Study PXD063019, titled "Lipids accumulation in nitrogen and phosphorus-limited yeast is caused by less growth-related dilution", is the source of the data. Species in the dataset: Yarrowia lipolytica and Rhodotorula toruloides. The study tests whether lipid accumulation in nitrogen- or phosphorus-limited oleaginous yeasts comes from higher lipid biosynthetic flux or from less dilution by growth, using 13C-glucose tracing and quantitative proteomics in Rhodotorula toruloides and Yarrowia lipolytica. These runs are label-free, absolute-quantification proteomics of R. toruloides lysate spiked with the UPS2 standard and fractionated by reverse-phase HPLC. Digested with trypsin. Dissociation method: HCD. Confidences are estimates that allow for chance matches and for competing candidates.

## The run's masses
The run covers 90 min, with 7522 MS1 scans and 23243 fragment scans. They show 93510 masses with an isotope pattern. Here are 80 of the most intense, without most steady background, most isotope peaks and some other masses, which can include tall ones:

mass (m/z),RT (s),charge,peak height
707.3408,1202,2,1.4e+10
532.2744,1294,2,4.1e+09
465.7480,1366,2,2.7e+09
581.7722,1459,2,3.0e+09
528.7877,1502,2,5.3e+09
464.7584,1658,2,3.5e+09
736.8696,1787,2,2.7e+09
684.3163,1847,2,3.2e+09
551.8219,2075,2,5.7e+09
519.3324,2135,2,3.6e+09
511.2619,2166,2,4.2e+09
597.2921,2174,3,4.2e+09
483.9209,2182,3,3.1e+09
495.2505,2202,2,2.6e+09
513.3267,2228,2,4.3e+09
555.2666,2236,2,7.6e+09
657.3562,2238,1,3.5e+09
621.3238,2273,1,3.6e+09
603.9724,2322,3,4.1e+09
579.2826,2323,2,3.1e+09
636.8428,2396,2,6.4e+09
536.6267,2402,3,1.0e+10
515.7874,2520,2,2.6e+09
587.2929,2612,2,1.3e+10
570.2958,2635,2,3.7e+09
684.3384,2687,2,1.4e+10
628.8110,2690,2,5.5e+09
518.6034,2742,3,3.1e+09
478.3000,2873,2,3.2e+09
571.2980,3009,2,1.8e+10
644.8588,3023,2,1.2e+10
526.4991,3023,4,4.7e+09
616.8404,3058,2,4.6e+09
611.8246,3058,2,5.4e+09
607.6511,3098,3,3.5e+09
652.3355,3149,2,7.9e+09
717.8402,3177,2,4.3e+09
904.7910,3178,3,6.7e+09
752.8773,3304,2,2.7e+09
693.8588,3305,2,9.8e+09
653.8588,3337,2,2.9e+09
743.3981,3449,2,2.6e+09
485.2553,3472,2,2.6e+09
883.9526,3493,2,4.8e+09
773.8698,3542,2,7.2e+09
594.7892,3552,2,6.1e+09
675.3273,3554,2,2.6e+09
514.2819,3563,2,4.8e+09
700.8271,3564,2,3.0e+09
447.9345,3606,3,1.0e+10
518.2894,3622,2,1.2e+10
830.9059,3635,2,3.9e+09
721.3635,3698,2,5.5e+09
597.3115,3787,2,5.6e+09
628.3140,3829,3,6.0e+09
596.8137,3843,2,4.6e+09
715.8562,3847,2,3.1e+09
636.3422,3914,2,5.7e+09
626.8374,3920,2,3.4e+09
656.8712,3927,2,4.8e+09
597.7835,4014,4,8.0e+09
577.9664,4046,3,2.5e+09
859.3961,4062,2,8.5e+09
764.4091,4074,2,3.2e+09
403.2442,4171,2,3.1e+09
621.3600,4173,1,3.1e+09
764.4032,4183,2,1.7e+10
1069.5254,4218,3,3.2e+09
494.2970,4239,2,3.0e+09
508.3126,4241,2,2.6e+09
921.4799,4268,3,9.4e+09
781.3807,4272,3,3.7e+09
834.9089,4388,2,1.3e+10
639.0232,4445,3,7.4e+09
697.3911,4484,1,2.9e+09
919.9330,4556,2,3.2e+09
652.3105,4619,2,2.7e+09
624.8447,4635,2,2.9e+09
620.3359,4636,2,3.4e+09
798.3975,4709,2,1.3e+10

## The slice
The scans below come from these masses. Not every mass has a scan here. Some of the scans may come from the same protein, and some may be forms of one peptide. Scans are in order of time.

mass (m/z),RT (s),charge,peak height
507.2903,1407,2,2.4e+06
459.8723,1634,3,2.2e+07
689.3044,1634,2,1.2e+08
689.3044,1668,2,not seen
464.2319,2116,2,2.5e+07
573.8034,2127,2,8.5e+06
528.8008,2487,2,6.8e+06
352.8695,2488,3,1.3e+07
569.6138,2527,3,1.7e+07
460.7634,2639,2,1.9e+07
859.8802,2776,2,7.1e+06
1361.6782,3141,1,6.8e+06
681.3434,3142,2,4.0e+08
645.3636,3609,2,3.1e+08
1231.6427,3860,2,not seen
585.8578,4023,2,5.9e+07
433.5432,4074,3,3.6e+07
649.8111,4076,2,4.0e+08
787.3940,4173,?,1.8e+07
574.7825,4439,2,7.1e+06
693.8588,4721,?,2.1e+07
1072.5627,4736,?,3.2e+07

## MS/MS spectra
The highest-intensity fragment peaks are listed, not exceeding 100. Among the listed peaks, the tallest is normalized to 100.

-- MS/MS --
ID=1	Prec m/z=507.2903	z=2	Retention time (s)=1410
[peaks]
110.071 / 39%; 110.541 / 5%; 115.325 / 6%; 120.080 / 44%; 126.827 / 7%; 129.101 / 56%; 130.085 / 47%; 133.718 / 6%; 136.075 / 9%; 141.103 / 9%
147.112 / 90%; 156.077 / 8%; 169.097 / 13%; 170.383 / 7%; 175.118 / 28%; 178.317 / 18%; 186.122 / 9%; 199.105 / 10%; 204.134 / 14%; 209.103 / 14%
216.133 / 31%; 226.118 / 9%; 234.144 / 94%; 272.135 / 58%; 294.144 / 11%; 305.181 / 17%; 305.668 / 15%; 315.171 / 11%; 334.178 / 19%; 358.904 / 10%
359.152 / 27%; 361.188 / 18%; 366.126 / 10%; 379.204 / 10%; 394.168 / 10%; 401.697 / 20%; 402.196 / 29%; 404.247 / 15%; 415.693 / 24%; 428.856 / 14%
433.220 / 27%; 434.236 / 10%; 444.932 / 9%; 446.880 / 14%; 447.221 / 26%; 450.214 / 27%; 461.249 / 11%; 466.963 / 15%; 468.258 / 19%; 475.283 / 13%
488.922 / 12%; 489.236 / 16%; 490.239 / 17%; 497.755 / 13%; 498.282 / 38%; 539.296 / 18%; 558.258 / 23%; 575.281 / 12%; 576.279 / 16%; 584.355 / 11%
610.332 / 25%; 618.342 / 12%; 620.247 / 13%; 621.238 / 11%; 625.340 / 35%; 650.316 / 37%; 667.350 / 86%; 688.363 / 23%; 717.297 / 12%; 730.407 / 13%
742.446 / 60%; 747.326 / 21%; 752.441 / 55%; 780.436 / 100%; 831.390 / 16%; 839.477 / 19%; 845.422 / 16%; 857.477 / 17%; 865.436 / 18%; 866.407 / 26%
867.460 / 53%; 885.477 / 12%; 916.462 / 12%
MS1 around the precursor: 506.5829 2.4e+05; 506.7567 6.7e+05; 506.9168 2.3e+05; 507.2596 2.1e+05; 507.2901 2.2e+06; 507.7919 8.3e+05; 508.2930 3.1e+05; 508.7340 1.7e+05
Assigned peaks:
129.101	y1-H2O
130.085	y1-NH3
147.112	y1
216.133	y2-H2O
234.144	y2
272.135	b2
305.668	b6^2
334.178	b7^2
404.247	y4
434.236	b9^2
468.258	b4
475.283	y5
498.282	parent-H2O^2
539.296	b5
610.332	b6
650.316	b7-NH3
667.350	b7
742.446	y8
752.441	a8
780.436	b8
839.477	a9
857.477	y9
867.460	b9
Call: RDPVAAGLSK - 0.99
Source protein: P-loop containing nucleoside triphosphate hydrolase protein (AAT19DRAFT_14993, A0A2T0A9D6)

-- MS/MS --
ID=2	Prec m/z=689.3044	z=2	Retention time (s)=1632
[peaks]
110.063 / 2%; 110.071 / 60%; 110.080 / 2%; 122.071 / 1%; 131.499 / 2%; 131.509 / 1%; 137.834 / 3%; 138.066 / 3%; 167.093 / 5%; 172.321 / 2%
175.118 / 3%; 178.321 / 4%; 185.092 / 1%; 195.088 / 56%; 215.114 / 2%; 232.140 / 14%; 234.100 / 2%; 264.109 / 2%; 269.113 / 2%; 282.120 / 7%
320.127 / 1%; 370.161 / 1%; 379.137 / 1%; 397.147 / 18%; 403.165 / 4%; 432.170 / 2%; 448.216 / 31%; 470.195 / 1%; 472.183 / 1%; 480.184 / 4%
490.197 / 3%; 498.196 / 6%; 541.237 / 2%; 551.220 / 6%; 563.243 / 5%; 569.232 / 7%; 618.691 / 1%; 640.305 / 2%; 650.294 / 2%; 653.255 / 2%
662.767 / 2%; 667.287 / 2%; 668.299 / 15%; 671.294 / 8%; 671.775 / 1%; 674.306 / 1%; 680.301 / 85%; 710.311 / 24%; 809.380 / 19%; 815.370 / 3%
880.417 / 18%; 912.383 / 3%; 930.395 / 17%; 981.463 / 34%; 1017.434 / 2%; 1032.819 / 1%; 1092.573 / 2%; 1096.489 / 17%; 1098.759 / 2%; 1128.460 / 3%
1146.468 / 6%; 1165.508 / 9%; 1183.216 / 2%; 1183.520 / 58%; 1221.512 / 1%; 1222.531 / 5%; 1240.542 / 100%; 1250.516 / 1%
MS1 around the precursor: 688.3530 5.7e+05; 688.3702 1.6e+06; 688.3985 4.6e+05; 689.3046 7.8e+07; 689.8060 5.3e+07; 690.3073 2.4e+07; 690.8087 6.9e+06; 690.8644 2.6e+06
Assigned peaks:
110.071	imm(H)
167.093	a2
175.118	y1
195.088	b2
215.114	y2-NH3
232.140	y2
264.109	b3-H2O
282.120	b3
379.137	b4-H2O
397.147	b4
448.216	y4
480.184	b5-H2O
498.196	b5
541.237	a6
551.220	b6-H2O
563.243	y5
569.232	b6
640.305	a7
650.294	b7-H2O
668.299	b7
680.301	parent-H2O^2
710.311	y6
809.380	y7
815.370	b8
880.417	y8
912.383	b9-H2O
930.395	b9
981.463	y9
1017.434	b10
1096.489	y10
1128.460	b11-H2O
1146.468	b11
1165.508	y11-H2O
1183.520	y11
1222.531	y12-H2O
1240.542	y12
Call: HGSDTAVFDSEGR - 0.99
Source protein: BY PROTMAP: gi|472582824|gb|EMS20495.1| protein of caleosin family [Rhodosporidium toruloides NP11] gi|647402081|emb|CDR48389.1| RHTO0S17e02586g1_1 [Rhodosporidium toruloides] (FGENESH: predicted gene_13.45, A0A0K3CL38)

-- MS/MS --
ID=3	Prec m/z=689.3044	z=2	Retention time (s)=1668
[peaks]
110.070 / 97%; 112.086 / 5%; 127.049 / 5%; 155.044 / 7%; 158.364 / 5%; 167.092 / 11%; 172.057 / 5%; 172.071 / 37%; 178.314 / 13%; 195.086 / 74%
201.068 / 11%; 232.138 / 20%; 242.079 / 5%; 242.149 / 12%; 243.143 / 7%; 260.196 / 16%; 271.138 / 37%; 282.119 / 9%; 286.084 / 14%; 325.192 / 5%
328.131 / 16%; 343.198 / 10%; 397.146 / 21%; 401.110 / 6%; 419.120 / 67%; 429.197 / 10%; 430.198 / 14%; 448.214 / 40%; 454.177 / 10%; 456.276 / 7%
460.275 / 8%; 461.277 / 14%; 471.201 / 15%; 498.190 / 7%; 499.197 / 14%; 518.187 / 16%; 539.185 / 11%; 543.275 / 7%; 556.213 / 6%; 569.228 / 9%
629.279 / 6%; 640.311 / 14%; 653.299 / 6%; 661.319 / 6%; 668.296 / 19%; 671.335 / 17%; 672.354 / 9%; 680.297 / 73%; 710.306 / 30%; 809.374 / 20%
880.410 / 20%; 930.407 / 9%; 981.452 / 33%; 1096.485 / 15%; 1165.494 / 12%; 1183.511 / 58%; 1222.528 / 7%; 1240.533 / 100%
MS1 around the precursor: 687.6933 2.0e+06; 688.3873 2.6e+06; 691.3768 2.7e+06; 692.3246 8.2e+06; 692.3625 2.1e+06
The same precursor as scan 2. Recurring here: scan 2's y4, y6, y7, y8, y9, y10, y11 and y12.
Assigned peaks:
110.070	imm(H)
112.086	imm(R-NH3)
167.092	a2
195.086	b2
232.138	y2
282.119	b3
397.146	b4
430.198	y4-H2O
448.214	y4
498.190	b5
569.228	b6
668.296	b7
680.297	parent-H2O^2
710.306	y6
809.374	y7
880.410	y8
981.452	y9
1096.485	y10
1165.494	y11-H2O
1183.511	y11
1222.528	y12-H2O
1240.533	y12
Call: HGSDTAVFDSEGR - 0.99
Source protein: BY PROTMAP: gi|472582824|gb|EMS20495.1| protein of caleosin family [Rhodosporidium toruloides NP11] gi|647402081|emb|CDR48389.1| RHTO0S17e02586g1_1 [Rhodosporidium toruloides] (FGENESH: predicted gene_13.45, A0A0K3CL38)

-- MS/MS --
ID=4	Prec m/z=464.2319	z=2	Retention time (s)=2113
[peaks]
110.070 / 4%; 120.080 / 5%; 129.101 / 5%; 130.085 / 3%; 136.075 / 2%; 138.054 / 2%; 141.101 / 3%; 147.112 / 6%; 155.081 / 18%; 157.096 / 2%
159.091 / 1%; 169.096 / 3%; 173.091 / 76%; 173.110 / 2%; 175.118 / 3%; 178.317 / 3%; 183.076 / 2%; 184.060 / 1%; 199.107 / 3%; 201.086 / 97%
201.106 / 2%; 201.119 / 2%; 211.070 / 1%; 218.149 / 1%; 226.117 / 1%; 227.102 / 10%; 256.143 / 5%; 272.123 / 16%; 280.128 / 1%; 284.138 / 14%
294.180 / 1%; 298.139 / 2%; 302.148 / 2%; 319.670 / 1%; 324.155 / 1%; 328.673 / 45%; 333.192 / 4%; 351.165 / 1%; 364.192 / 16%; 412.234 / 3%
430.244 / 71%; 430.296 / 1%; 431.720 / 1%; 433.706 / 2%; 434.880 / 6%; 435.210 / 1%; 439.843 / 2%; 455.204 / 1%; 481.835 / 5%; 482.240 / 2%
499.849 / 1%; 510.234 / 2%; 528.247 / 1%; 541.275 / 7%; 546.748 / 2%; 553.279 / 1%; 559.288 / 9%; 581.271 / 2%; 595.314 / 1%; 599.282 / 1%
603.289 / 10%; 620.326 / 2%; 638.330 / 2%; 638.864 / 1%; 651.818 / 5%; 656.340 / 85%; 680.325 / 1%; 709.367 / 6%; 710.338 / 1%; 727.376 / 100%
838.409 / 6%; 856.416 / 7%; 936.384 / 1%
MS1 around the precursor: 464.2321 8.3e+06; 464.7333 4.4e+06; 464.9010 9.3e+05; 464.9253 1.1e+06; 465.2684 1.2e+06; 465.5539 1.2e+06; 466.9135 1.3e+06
Assigned peaks:
129.101	y1-H2O
130.085	y1-NH3
141.101	internal-AP-CO
147.112	y1
159.091	imm(W)
169.096	internal-AP
173.091	a2
183.076	b2-H2O
199.107	internal-PE-CO
201.086	b2
227.102	internal-PE
256.143	internal-PW-CO
272.123	b3
280.128	internal-EAP-H2O
284.138	internal-PW
298.139	internal-EAP
319.670	y5-H2O^2
324.155	internal-PEP
328.673	y5^2
333.192	y2
351.165	b4-H2O
364.192	y6^2
412.234	y3-H2O
430.244	y3
510.234	internal-PEPW
541.275	y4-H2O
559.288	y4
638.330	y5-H2O
656.340	y5
709.367	y6-H2O
727.376	y6
838.409	y7-H2O
856.416	y7
Call: AEAPEPWK - 0.99
Source protein: Succinate dehydrogenase assembly factor 2, mitochondrial (FGENESH: predicted gene_2.167, A0A0K3C913)

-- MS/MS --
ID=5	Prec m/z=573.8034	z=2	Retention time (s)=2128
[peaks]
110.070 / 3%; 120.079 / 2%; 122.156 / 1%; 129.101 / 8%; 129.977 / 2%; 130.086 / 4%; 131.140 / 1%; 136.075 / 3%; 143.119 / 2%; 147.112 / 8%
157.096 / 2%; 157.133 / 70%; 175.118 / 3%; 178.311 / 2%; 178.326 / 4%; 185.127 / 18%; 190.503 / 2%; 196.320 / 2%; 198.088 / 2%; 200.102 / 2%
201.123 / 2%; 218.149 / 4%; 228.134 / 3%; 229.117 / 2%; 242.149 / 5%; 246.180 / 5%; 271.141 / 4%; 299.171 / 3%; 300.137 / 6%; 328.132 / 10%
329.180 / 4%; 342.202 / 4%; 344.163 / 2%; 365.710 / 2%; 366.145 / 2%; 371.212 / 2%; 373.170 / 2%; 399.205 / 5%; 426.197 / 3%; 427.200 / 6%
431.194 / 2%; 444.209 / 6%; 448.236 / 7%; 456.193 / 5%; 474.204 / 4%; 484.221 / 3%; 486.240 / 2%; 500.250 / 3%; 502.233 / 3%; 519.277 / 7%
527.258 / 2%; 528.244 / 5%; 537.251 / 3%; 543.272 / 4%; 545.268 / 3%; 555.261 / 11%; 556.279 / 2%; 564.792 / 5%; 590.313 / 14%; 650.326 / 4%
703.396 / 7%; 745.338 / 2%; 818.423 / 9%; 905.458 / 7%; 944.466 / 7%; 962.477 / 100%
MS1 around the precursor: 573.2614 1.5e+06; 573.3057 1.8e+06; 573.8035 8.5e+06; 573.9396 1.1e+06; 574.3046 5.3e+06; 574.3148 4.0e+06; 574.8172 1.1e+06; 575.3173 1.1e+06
Assigned peaks:
129.101	y1-H2O
130.086	y1-NH3
147.112	y1
157.133	a2
185.127	b2
201.123	y2-NH3
218.149	y2
229.117	internal-DL
242.149	b3
329.180	b4
373.170	internal-IGSD
426.197	b5-H2O
444.209	b5
448.236	y4
519.277	y5
564.792	parent-H2O^2
590.313	y6
703.396	y7
818.423	y8
905.458	y9
944.466	y10-H2O
962.477	y10
Call: AIGSDLAATEAK - 0.99
Source protein: RNA polymerase II transcription factor B subunit 3 (AAT19DRAFT_13691, A0A2T0ACC7)

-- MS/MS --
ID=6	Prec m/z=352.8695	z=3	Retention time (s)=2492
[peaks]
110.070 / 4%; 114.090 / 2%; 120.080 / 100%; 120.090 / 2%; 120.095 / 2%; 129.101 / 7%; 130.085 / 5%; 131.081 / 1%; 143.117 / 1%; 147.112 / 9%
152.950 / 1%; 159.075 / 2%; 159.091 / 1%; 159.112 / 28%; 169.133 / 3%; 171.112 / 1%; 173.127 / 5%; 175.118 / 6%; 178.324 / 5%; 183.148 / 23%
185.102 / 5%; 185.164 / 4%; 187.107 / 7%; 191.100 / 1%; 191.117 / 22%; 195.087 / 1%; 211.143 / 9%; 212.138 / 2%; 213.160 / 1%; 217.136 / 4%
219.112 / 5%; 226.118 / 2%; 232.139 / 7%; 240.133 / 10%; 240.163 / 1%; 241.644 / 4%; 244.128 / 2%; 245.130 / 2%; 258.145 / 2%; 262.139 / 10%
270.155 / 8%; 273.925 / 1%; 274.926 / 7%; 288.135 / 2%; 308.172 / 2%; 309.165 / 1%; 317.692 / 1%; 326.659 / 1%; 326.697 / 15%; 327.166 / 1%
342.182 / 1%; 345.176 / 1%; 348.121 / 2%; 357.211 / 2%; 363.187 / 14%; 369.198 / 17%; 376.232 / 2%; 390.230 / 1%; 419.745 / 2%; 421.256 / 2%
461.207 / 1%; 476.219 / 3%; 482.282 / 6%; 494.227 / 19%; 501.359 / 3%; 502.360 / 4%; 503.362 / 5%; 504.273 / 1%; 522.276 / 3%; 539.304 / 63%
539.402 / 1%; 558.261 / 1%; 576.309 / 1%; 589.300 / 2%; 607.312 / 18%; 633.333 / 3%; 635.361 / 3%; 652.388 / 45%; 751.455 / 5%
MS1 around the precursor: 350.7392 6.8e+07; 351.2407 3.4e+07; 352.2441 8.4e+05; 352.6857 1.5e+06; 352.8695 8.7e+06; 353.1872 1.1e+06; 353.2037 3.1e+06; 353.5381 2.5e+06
Assigned peaks:
110.070	imm(H)
120.080	imm(F)
131.081	internal-AS-CO
143.117	internal-IG-CO
159.075	internal-AS
159.112	internal-SV-CO
171.112	internal-IG
175.118	y1
185.102	y3^2
185.164	internal-VI-CO
187.107	internal-SV
191.117	a2
195.087	internal-HG
213.160	internal-VI
219.112	b2
232.139	y2
240.133	internal-ASV-H2O
241.644	y4^2
258.145	internal-ASV
270.155	y5^2
288.135	b3-H2O
308.172	internal-GIH
326.697	y6^2
357.211	internal-SVIG
369.198	y3
376.232	y7^2
419.745	y8^2
421.256	internal-IGIH
482.282	y4
522.276	y5-NH3
539.304	y5
635.361	y6-NH3
652.388	y6
751.455	y7
Call: FASVIGIHGR - 0.99
Source protein: Proteophosphoglycan 5 (FGENESH: predicted gene_13.129, A0A0K3CN85)

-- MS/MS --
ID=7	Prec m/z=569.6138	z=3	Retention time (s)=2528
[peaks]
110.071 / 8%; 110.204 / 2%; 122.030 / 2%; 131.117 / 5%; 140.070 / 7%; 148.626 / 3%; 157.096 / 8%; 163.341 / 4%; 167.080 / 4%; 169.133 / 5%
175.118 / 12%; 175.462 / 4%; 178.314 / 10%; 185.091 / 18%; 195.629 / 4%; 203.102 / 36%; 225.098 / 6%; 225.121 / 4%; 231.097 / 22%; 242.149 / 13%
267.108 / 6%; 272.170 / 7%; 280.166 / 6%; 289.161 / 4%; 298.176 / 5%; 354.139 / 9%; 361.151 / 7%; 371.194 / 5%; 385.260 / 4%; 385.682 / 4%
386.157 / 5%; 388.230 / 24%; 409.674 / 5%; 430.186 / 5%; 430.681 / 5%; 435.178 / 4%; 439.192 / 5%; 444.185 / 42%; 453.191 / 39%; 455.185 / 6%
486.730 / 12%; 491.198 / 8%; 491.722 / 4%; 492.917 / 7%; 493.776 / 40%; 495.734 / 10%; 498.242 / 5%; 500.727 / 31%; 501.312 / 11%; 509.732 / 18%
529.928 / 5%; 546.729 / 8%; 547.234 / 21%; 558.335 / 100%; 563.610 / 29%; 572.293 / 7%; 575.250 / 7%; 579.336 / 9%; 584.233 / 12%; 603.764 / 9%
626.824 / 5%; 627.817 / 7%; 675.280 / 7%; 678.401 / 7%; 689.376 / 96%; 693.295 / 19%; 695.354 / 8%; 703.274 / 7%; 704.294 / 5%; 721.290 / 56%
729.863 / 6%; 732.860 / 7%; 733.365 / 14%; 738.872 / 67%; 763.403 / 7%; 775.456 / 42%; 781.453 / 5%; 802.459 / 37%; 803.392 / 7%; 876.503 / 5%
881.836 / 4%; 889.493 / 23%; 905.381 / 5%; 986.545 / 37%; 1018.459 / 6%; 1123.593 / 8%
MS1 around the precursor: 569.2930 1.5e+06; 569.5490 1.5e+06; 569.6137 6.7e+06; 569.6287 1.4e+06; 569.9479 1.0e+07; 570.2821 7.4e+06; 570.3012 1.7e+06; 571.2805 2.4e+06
Assigned peaks:
110.071	imm(H)
157.096	internal-PS-CO
167.080	internal-PS-H2O
175.118	y1
185.091	internal-PS
203.102	a2
225.098	internal-SH
231.097	b2
267.108	internal-HE
280.166	internal-PSI-H2O
289.161	y2
298.176	internal-PSI
354.139	internal-ESH
361.151	b6^2
388.230	y3
409.674	b7^2
444.185	b8-H2O^2
453.191	b8^2
455.185	b4
491.198	internal-SHEH
492.917	y13^3
493.776	y9^2
500.727	b9-H2O^2
501.312	y4
509.732	b9^2
558.335	y5
563.610	parent-H2O^3
575.250	b10^2
584.233	b5
603.764	b11^2
626.824	y11^2
689.376	y6
693.295	a6
695.354	y12^2
703.274	b6-H2O
721.290	b6
729.863	y13-H2O^2
738.872	y13^2
802.459	y7
803.392	y14^2
889.493	y8
905.381	b8
986.545	y9
1018.459	b9
1123.593	y10
Call: TESHEHPSIMGIVNR - 0.99
Source protein: Alpha/Beta hydrolase fold (FGENESH: predicted gene_15.207, A0A0K3CRF1)
Another precursor seems to contribute: IQEM(+15.99)ADQVPVGHIPR, 3+, precursor 569.29. Ions: b2 242.149, y2 272.170, b3 371.194, y5 579.336, y6 678.401, b6 704.294, y7 775.456

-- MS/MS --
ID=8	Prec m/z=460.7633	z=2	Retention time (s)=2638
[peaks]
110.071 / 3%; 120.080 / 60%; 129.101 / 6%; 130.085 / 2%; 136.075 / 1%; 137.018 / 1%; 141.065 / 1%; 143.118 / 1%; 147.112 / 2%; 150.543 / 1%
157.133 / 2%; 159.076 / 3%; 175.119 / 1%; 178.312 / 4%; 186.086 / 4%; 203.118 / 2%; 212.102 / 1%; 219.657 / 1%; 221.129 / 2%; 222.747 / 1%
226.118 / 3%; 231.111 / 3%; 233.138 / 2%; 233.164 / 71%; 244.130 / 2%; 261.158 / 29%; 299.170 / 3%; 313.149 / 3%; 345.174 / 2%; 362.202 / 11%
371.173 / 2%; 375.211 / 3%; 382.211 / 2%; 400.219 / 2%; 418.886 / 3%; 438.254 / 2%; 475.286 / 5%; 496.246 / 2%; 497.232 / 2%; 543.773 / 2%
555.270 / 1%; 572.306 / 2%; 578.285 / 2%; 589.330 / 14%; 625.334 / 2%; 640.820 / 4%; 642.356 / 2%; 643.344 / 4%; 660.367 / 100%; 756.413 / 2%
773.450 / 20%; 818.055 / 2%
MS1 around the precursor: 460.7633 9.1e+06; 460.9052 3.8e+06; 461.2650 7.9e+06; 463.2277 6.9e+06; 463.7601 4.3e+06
Assigned peaks:
120.080	imm(F)
129.101	y1-H2O
130.085	y1-NH3
147.112	y1
186.086	internal-AN
233.164	a2
244.130	y2-NH3
261.158	b2
299.170	internal-LAN
345.174	y3-NH3
362.202	y3
400.219	internal-ANLT
475.286	y4
572.306	y5-NH3
589.330	y5
642.356	b6-H2O
643.344	b6-NH3
660.367	b6
756.413	b7-H2O
773.450	y7
Call: FLANLTNK - 0.99
Source protein: RNA polymerase II transcription factor B subunit 3 (AAT19DRAFT_13691, A0A2T0ACC7)

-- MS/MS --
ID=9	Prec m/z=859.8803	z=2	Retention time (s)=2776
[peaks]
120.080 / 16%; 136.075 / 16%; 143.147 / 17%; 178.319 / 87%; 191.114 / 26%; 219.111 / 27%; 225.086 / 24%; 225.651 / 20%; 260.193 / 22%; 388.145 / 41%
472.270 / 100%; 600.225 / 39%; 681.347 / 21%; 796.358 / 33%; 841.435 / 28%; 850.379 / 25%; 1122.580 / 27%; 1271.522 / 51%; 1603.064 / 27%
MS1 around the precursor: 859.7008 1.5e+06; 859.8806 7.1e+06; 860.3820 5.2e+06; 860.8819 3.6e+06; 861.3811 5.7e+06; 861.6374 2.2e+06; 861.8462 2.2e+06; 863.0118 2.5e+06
Assigned peaks:
120.080	imm(F)
191.114	a2
219.111	b2
796.358	y7
1271.522	y12
Call: FATQTGDAMGMNM(+15.99)ISK - 0.30; alternatively FATQTGDAMGM(+15.99)NMISK - 0.25; alternatively other - 0.45
Same sequence; the site is what is uncertain.
Source protein: 3-hydroxy-3-methylglutaryl coenzyme A reductase (AAT19DRAFT_9574, A0A2T0A2L5), if the peptide is right

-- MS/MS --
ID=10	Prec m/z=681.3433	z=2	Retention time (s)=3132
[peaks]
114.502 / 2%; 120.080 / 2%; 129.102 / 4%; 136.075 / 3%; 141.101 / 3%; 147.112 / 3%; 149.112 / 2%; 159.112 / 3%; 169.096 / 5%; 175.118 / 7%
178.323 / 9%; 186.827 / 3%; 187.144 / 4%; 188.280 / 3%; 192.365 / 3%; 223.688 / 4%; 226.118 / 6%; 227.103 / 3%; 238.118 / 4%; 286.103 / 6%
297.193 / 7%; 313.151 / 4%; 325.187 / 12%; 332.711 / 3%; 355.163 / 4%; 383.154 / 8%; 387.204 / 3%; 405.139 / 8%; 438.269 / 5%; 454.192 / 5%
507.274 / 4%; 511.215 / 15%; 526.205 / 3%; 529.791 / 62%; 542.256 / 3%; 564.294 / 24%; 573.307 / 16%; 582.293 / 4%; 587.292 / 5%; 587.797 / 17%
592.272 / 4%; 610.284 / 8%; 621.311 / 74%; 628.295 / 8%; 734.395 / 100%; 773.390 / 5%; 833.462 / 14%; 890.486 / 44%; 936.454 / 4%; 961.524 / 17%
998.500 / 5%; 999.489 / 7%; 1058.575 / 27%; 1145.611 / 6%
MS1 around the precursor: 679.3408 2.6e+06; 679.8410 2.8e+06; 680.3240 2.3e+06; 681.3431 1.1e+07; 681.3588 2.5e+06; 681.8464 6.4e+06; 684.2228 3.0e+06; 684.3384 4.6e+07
Assigned peaks:
120.080	imm(F)
141.101	internal-PA-CO
169.096	internal-PA
175.118	y1
226.118	internal-PAG
286.103	b3-H2O
313.151	internal-SPAG
325.187	internal-PAGV
383.154	b4-H2O
438.269	internal-PAGVI
454.192	b5-H2O
511.215	b6-H2O
529.791	y12^2
564.294	y6
573.307	y13^2
610.284	b7-H2O
621.311	y7
628.295	b7
734.395	y8
833.462	y9
890.486	y10
961.524	y11
1058.575	y12
1145.611	y13
Call: ESSPAGVIGGGAFGR - 0.99
Source protein: RHTO0S01e14708g1_1 (RHTO0S_01e14708g, A0A061ALB3)

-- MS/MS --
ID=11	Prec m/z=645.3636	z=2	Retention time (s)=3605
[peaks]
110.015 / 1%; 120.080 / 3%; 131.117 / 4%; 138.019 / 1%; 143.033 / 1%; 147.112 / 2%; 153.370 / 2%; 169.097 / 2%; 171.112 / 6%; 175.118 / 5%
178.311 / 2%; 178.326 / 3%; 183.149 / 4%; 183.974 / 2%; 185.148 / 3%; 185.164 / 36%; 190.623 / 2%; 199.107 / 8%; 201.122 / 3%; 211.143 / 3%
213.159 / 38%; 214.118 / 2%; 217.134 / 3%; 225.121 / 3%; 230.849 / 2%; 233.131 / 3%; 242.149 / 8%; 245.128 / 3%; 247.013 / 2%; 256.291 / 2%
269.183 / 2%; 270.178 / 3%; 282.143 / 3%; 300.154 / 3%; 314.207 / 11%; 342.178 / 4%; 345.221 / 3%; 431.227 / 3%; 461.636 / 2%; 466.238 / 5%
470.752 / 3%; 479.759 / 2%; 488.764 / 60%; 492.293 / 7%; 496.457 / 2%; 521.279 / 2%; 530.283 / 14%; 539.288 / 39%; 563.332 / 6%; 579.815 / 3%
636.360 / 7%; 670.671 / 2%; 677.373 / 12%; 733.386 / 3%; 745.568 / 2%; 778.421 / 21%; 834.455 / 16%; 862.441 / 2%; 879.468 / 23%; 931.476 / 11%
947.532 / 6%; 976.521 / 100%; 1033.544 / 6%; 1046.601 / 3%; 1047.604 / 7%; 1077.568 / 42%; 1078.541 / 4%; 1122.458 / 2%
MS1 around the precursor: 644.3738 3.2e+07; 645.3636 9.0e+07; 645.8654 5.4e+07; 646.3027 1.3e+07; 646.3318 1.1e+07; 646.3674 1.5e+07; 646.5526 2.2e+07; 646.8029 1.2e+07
Assigned peaks:
120.080	imm(F)
171.112	internal-GL
175.118	y1
185.164	a2
199.107	internal-TP
201.122	internal-VT
213.159	b2
282.143	internal-TPT-H2O
300.154	internal-TPT
314.207	b3
345.221	y3
479.759	y9-H2O^2
488.764	y9^2
492.293	y4
530.283	y10-H2O^2
539.288	y10^2
563.332	y5
579.815	y11-H2O^2
636.360	parent-H2O^2
677.373	y6
778.421	y7
862.441	y8-NH3
879.468	y8
976.521	y9
1077.568	y10
Call: LVTPTTNAFGLR - 0.99
Source protein: 3-hydroxy-3-methylglutaryl coenzyme A reductase (AAT19DRAFT_9574, A0A2T0A2L5)

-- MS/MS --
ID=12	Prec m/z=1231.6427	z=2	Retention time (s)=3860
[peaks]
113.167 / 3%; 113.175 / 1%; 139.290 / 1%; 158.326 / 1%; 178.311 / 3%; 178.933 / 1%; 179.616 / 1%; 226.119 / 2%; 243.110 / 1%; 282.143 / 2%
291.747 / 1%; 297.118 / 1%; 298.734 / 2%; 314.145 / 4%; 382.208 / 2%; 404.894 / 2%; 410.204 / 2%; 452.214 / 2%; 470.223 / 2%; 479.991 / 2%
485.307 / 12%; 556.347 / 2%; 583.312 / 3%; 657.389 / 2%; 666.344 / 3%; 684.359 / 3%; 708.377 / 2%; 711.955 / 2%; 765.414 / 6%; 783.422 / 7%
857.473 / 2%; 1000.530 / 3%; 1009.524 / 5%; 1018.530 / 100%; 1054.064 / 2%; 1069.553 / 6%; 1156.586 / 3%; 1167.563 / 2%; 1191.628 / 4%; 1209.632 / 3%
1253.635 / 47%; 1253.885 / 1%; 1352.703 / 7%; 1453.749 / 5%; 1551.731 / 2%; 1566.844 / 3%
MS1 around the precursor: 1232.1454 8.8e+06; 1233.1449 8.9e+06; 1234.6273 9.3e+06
Assigned peaks:
226.119	internal-PQ
243.110	internal-NGA
282.143	b3-NH3
410.204	b5-NH3
470.223	internal-PPSST
485.307	y4
556.347	y5
657.389	y6
708.377	b8
857.473	y8
1009.524	b11
1018.530	y20^2
1054.064	y21^2
1069.553	y10
1156.586	y11
1191.628	b13-H2O
1209.632	b13
1253.635	y12
1352.703	y13
1453.749	y14
1566.844	y15
Call: ALNGAPPSSTLTVPSPDEATAPQLK - 0.99
Source protein: 3-hydroxy-3-methylglutaryl coenzyme A reductase (AAT19DRAFT_9574, A0A2T0A2L5)

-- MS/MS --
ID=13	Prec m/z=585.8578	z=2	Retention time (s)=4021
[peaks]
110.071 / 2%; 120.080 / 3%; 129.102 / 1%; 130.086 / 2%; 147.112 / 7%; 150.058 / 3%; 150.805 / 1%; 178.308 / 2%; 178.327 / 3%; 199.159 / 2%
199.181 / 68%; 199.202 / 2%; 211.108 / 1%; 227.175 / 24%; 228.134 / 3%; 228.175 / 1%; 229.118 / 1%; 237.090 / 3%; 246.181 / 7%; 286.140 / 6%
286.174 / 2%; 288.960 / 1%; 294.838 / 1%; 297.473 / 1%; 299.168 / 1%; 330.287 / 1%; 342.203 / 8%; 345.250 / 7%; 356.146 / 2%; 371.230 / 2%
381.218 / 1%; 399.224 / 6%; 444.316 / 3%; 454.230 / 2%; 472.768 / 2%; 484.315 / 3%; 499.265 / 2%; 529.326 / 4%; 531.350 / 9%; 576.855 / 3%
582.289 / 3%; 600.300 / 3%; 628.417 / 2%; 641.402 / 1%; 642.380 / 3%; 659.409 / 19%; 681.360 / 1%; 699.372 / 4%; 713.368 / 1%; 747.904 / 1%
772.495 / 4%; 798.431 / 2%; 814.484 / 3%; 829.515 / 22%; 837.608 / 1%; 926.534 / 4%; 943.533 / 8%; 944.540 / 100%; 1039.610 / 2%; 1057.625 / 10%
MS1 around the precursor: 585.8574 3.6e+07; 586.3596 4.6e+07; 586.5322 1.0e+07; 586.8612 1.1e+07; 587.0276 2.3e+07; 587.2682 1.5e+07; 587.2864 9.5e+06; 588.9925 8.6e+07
Assigned peaks:
129.102	y1-H2O
130.086	y1-NH3
147.112	y1
199.181	a2
227.175	b2
229.118	internal-LD
246.181	y2
286.140	internal-LDG
286.174	internal-SVV
342.203	b3
345.250	y3
371.230	a4
381.218	b4-H2O
399.224	b4
444.316	y4
472.768	y9^2
531.350	y5
576.855	parent-H2O^2
641.402	y6-H2O
642.380	y6-NH3
659.409	y6
772.495	y7
829.515	y8
926.534	y9-H2O
944.540	y9
1039.610	y10-H2O
1057.625	y10
Call: LLDGLQSVVVK - 0.99
Source protein: RHTO0S02e01574g1_1 (RHTO0S_02e01574g, A0A061ANV7)

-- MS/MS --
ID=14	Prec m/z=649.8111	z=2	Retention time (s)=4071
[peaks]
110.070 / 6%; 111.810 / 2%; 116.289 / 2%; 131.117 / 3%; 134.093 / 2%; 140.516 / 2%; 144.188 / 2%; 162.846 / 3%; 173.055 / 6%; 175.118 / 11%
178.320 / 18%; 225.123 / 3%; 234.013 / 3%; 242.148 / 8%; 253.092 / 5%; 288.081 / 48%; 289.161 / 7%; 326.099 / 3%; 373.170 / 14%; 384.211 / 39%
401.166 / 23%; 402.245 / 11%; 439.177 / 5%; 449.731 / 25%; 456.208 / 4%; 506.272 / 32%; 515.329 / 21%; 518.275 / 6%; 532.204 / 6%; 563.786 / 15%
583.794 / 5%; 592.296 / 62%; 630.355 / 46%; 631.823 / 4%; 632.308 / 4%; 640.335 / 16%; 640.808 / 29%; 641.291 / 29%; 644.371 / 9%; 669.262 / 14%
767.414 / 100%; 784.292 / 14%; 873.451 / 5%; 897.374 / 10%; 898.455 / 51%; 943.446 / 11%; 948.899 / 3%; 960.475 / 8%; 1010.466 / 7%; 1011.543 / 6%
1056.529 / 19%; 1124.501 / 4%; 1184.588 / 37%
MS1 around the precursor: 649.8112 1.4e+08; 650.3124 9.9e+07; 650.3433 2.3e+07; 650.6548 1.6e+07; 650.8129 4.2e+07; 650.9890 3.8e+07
Assigned peaks:
110.070	imm(H)
173.055	b2
175.118	y1
253.092	internal-HD
288.081	b3
289.161	y2
373.170	a4
384.211	y6^2
401.166	b4
402.245	y3
449.731	y7^2
506.272	y8^2
515.329	y4
532.204	b5
563.786	y9^2
592.296	y10^2
630.355	y5
640.808	parent-H2O^2
641.291	parent-NH3^2
669.262	b6
767.414	y6
784.292	b7
897.374	b8
898.455	y7
1010.466	b9
1011.543	y8
1124.501	b10
Call: DGDLMHDLLNR - 0.99
Source protein: ferroxidase (RHTO0S_01e05974g, A0A061AF16)

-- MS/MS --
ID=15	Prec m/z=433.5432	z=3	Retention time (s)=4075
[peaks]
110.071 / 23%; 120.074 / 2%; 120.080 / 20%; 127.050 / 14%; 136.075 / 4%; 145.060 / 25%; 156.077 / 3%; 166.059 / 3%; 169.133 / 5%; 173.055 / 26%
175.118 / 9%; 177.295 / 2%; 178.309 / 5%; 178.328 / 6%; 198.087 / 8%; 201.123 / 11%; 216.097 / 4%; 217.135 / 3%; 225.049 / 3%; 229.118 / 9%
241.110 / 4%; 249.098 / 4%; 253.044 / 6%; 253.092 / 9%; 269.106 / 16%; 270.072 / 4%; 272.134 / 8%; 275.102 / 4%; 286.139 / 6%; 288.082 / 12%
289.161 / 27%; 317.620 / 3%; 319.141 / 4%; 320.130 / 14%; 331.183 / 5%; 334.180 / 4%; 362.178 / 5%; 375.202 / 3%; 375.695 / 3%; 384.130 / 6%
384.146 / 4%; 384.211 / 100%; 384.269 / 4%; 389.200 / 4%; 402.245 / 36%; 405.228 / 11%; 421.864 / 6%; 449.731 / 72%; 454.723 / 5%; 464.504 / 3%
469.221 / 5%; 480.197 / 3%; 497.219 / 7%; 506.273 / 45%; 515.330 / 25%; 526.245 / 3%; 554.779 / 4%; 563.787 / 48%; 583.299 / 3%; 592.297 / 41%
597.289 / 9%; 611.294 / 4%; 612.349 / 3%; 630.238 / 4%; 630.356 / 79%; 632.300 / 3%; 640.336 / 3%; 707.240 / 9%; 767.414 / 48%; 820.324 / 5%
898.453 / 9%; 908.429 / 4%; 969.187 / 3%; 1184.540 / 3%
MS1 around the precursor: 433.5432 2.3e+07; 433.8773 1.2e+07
Same neutral mass as scan 14, at another charge and at about the same time. Recurring here: scan 14's y5, y6, y6^2, y7, y7^2, y8^2, y9^2 and y10^2.
Assigned peaks:
110.071	imm(H)
145.060	a2
173.055	b2
175.118	y1
201.123	internal-DL-CO
229.118	internal-DL
241.110	internal-MH-CO
253.092	internal-HD
269.106	internal-MH
270.072	b3-H2O
272.134	y2-NH3
286.139	internal-GDL
288.082	b3
289.161	y2
375.202	y6-H2O^2
375.695	y6-NH3^2
384.130	internal-MHD
384.211	y6^2
402.245	y3
449.731	y7^2
497.219	internal-DLMH
506.273	y8^2
515.330	y4
554.779	y9-H2O^2
563.787	y9^2
592.297	y10^2
612.349	y5-H2O
630.356	y5
767.414	y6
898.453	y7
Call: DGDLMHDLLNR - 0.99
Source protein: ferroxidase (RHTO0S_01e05974g, A0A061AF16)

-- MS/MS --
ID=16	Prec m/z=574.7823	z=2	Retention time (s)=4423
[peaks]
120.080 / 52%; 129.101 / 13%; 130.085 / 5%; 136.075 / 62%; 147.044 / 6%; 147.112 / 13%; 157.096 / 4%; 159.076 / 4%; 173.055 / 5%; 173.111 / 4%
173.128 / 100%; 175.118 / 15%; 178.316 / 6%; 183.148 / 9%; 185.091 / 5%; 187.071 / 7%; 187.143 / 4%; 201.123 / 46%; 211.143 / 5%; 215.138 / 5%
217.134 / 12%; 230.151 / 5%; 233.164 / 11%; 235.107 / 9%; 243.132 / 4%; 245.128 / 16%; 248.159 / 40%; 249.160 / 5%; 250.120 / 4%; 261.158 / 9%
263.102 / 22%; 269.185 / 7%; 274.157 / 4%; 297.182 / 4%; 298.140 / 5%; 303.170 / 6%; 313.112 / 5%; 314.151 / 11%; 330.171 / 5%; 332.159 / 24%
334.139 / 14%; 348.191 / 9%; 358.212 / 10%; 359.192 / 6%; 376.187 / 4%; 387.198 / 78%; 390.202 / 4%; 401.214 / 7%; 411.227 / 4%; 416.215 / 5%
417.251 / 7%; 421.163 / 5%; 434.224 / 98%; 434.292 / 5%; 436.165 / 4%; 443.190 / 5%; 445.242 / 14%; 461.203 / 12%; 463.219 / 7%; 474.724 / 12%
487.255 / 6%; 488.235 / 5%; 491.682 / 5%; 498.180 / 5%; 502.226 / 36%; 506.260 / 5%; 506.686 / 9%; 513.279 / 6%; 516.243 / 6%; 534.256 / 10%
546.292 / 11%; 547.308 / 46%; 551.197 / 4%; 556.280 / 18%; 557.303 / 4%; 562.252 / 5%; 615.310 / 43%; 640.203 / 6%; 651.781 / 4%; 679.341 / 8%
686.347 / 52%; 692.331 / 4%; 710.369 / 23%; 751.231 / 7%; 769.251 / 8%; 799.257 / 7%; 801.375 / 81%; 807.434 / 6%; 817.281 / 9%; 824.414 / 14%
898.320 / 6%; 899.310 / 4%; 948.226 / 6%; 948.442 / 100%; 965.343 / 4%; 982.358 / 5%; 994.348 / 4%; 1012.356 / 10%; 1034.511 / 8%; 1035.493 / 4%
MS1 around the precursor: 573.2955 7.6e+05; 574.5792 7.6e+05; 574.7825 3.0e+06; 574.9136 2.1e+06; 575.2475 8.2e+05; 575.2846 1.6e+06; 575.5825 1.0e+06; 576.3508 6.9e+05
Assigned peaks:
120.080	imm(F)
159.076	internal-DA-CO
173.128	a2
175.118	y1
187.071	internal-DA
201.123	b2
233.164	internal-LF-CO
235.107	internal-FD-CO
261.158	internal-LF
263.102	internal-FD
334.139	internal-FDA
348.191	b3
376.187	internal-LFD
387.198	y3
463.219	b4
474.724	y8^2
502.226	y4
506.260	a5
516.243	b5-H2O
534.256	b5
615.310	y5
686.347	y6
801.375	y7
948.442	y8
Call: SLFDALDPDR - 0.99
Source protein: Alpha/Beta hydrolase fold (FGENESH: predicted gene_15.207, A0A0K3CRF1)

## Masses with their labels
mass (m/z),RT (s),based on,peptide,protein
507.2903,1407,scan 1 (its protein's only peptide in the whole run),RDPVAAGLSK,P-loop containing nucleoside triphosphate hydrolase protein (A0A2T0A9D6) (rests on one peptide)
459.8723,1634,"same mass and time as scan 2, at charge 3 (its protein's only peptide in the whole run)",HGSDTAVFDSEGR,BY PROTMAP: gi|472582824|gb|EMS20495.1| protein of caleosin family [Rhodosporidium toruloides NP11] gi|647402081|emb|CDR48389.1| RHTO0S17e02586g1_1 [Rhodosporidium toruloides] (A0A0K3CL38) (rests on one peptide)
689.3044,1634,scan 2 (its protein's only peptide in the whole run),HGSDTAVFDSEGR,BY PROTMAP: gi|472582824|gb|EMS20495.1| protein of caleosin family [Rhodosporidium toruloides NP11] gi|647402081|emb|CDR48389.1| RHTO0S17e02586g1_1 [Rhodosporidium toruloides] (A0A0K3CL38) (rests on one peptide)
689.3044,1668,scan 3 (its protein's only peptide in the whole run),HGSDTAVFDSEGR,BY PROTMAP: gi|472582824|gb|EMS20495.1| protein of caleosin family [Rhodosporidium toruloides NP11] gi|647402081|emb|CDR48389.1| RHTO0S17e02586g1_1 [Rhodosporidium toruloides] (A0A0K3CL38) (rests on one peptide)
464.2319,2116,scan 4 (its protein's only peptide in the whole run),AEAPEPWK,"Succinate dehydrogenase assembly factor 2, mitochondrial (A0A0K3C913) (rests on one peptide)"
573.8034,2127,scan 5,AIGSDLAATEAK,RNA polymerase II transcription factor B subunit 3 (A0A2T0ACC7)
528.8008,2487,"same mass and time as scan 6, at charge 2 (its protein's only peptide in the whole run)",FASVIGIHGR,Proteophosphoglycan 5 (A0A0K3CN85) (rests on one peptide)
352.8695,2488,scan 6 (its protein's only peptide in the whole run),FASVIGIHGR,Proteophosphoglycan 5 (A0A0K3CN85) (rests on one peptide)
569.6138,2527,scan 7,TESHEHPSIMGIVNR,Alpha/Beta hydrolase fold (A0A0K3CRF1)
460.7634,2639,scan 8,FLANLTNK,RNA polymerase II transcription factor B subunit 3 (A0A2T0ACC7)
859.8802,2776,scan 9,FATQTGDAMGMNM(+15.99)ISK (only a guess),"3-hydroxy-3-methylglutaryl coenzyme A reductase (A0A2T0A2L5), if the peptide is right"
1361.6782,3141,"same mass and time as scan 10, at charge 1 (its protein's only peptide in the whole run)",ESSPAGVIGGGAFGR,RHTO0S01e14708g1_1 (A0A061ALB3) (rests on one peptide)
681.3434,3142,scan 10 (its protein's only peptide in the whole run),ESSPAGVIGGGAFGR,RHTO0S01e14708g1_1 (A0A061ALB3) (rests on one peptide)
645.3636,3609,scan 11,LVTPTTNAFGLR,3-hydroxy-3-methylglutaryl coenzyme A reductase (A0A2T0A2L5)
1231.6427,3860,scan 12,ALNGAPPSSTLTVPSPDEATAPQLK,3-hydroxy-3-methylglutaryl coenzyme A reductase (A0A2T0A2L5)
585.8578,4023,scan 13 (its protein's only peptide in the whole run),LLDGLQSVVVK,RHTO0S02e01574g1_1 (A0A061ANV7) (rests on one peptide)
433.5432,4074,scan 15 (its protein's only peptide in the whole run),DGDLMHDLLNR,ferroxidase (A0A061AF16) (rests on one peptide)
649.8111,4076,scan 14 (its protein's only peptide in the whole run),DGDLMHDLLNR,ferroxidase (A0A061AF16) (rests on one peptide)
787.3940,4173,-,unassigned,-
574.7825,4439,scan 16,SLFDALDPDR,Alpha/Beta hydrolase fold (A0A0K3CRF1)
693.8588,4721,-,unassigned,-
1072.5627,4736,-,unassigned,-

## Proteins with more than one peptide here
- Scans 5 and 8: 2 peptides of RNA polymerase II transcription factor B subunit 3 (AAT19DRAFT_13691, A0A2T0ACC7). These scans cover residues 175-186 and 289-296 of its 410 residues.
- Scans 7 and 16: 2 peptides of Alpha/Beta hydrolase fold (FGENESH: predicted gene_15.207, A0A0K3CRF1). These scans cover residues 56-70 and 241-250 of its 329 residues.
- Scans 11 and 12: 2 peptides of 3-hydroxy-3-methylglutaryl coenzyme A reductase (AAT19DRAFT_9574, A0A2T0A2L5). These scans cover residues 379-390 and 804-828 of its 1313 residues. Scan 9 may belong here too.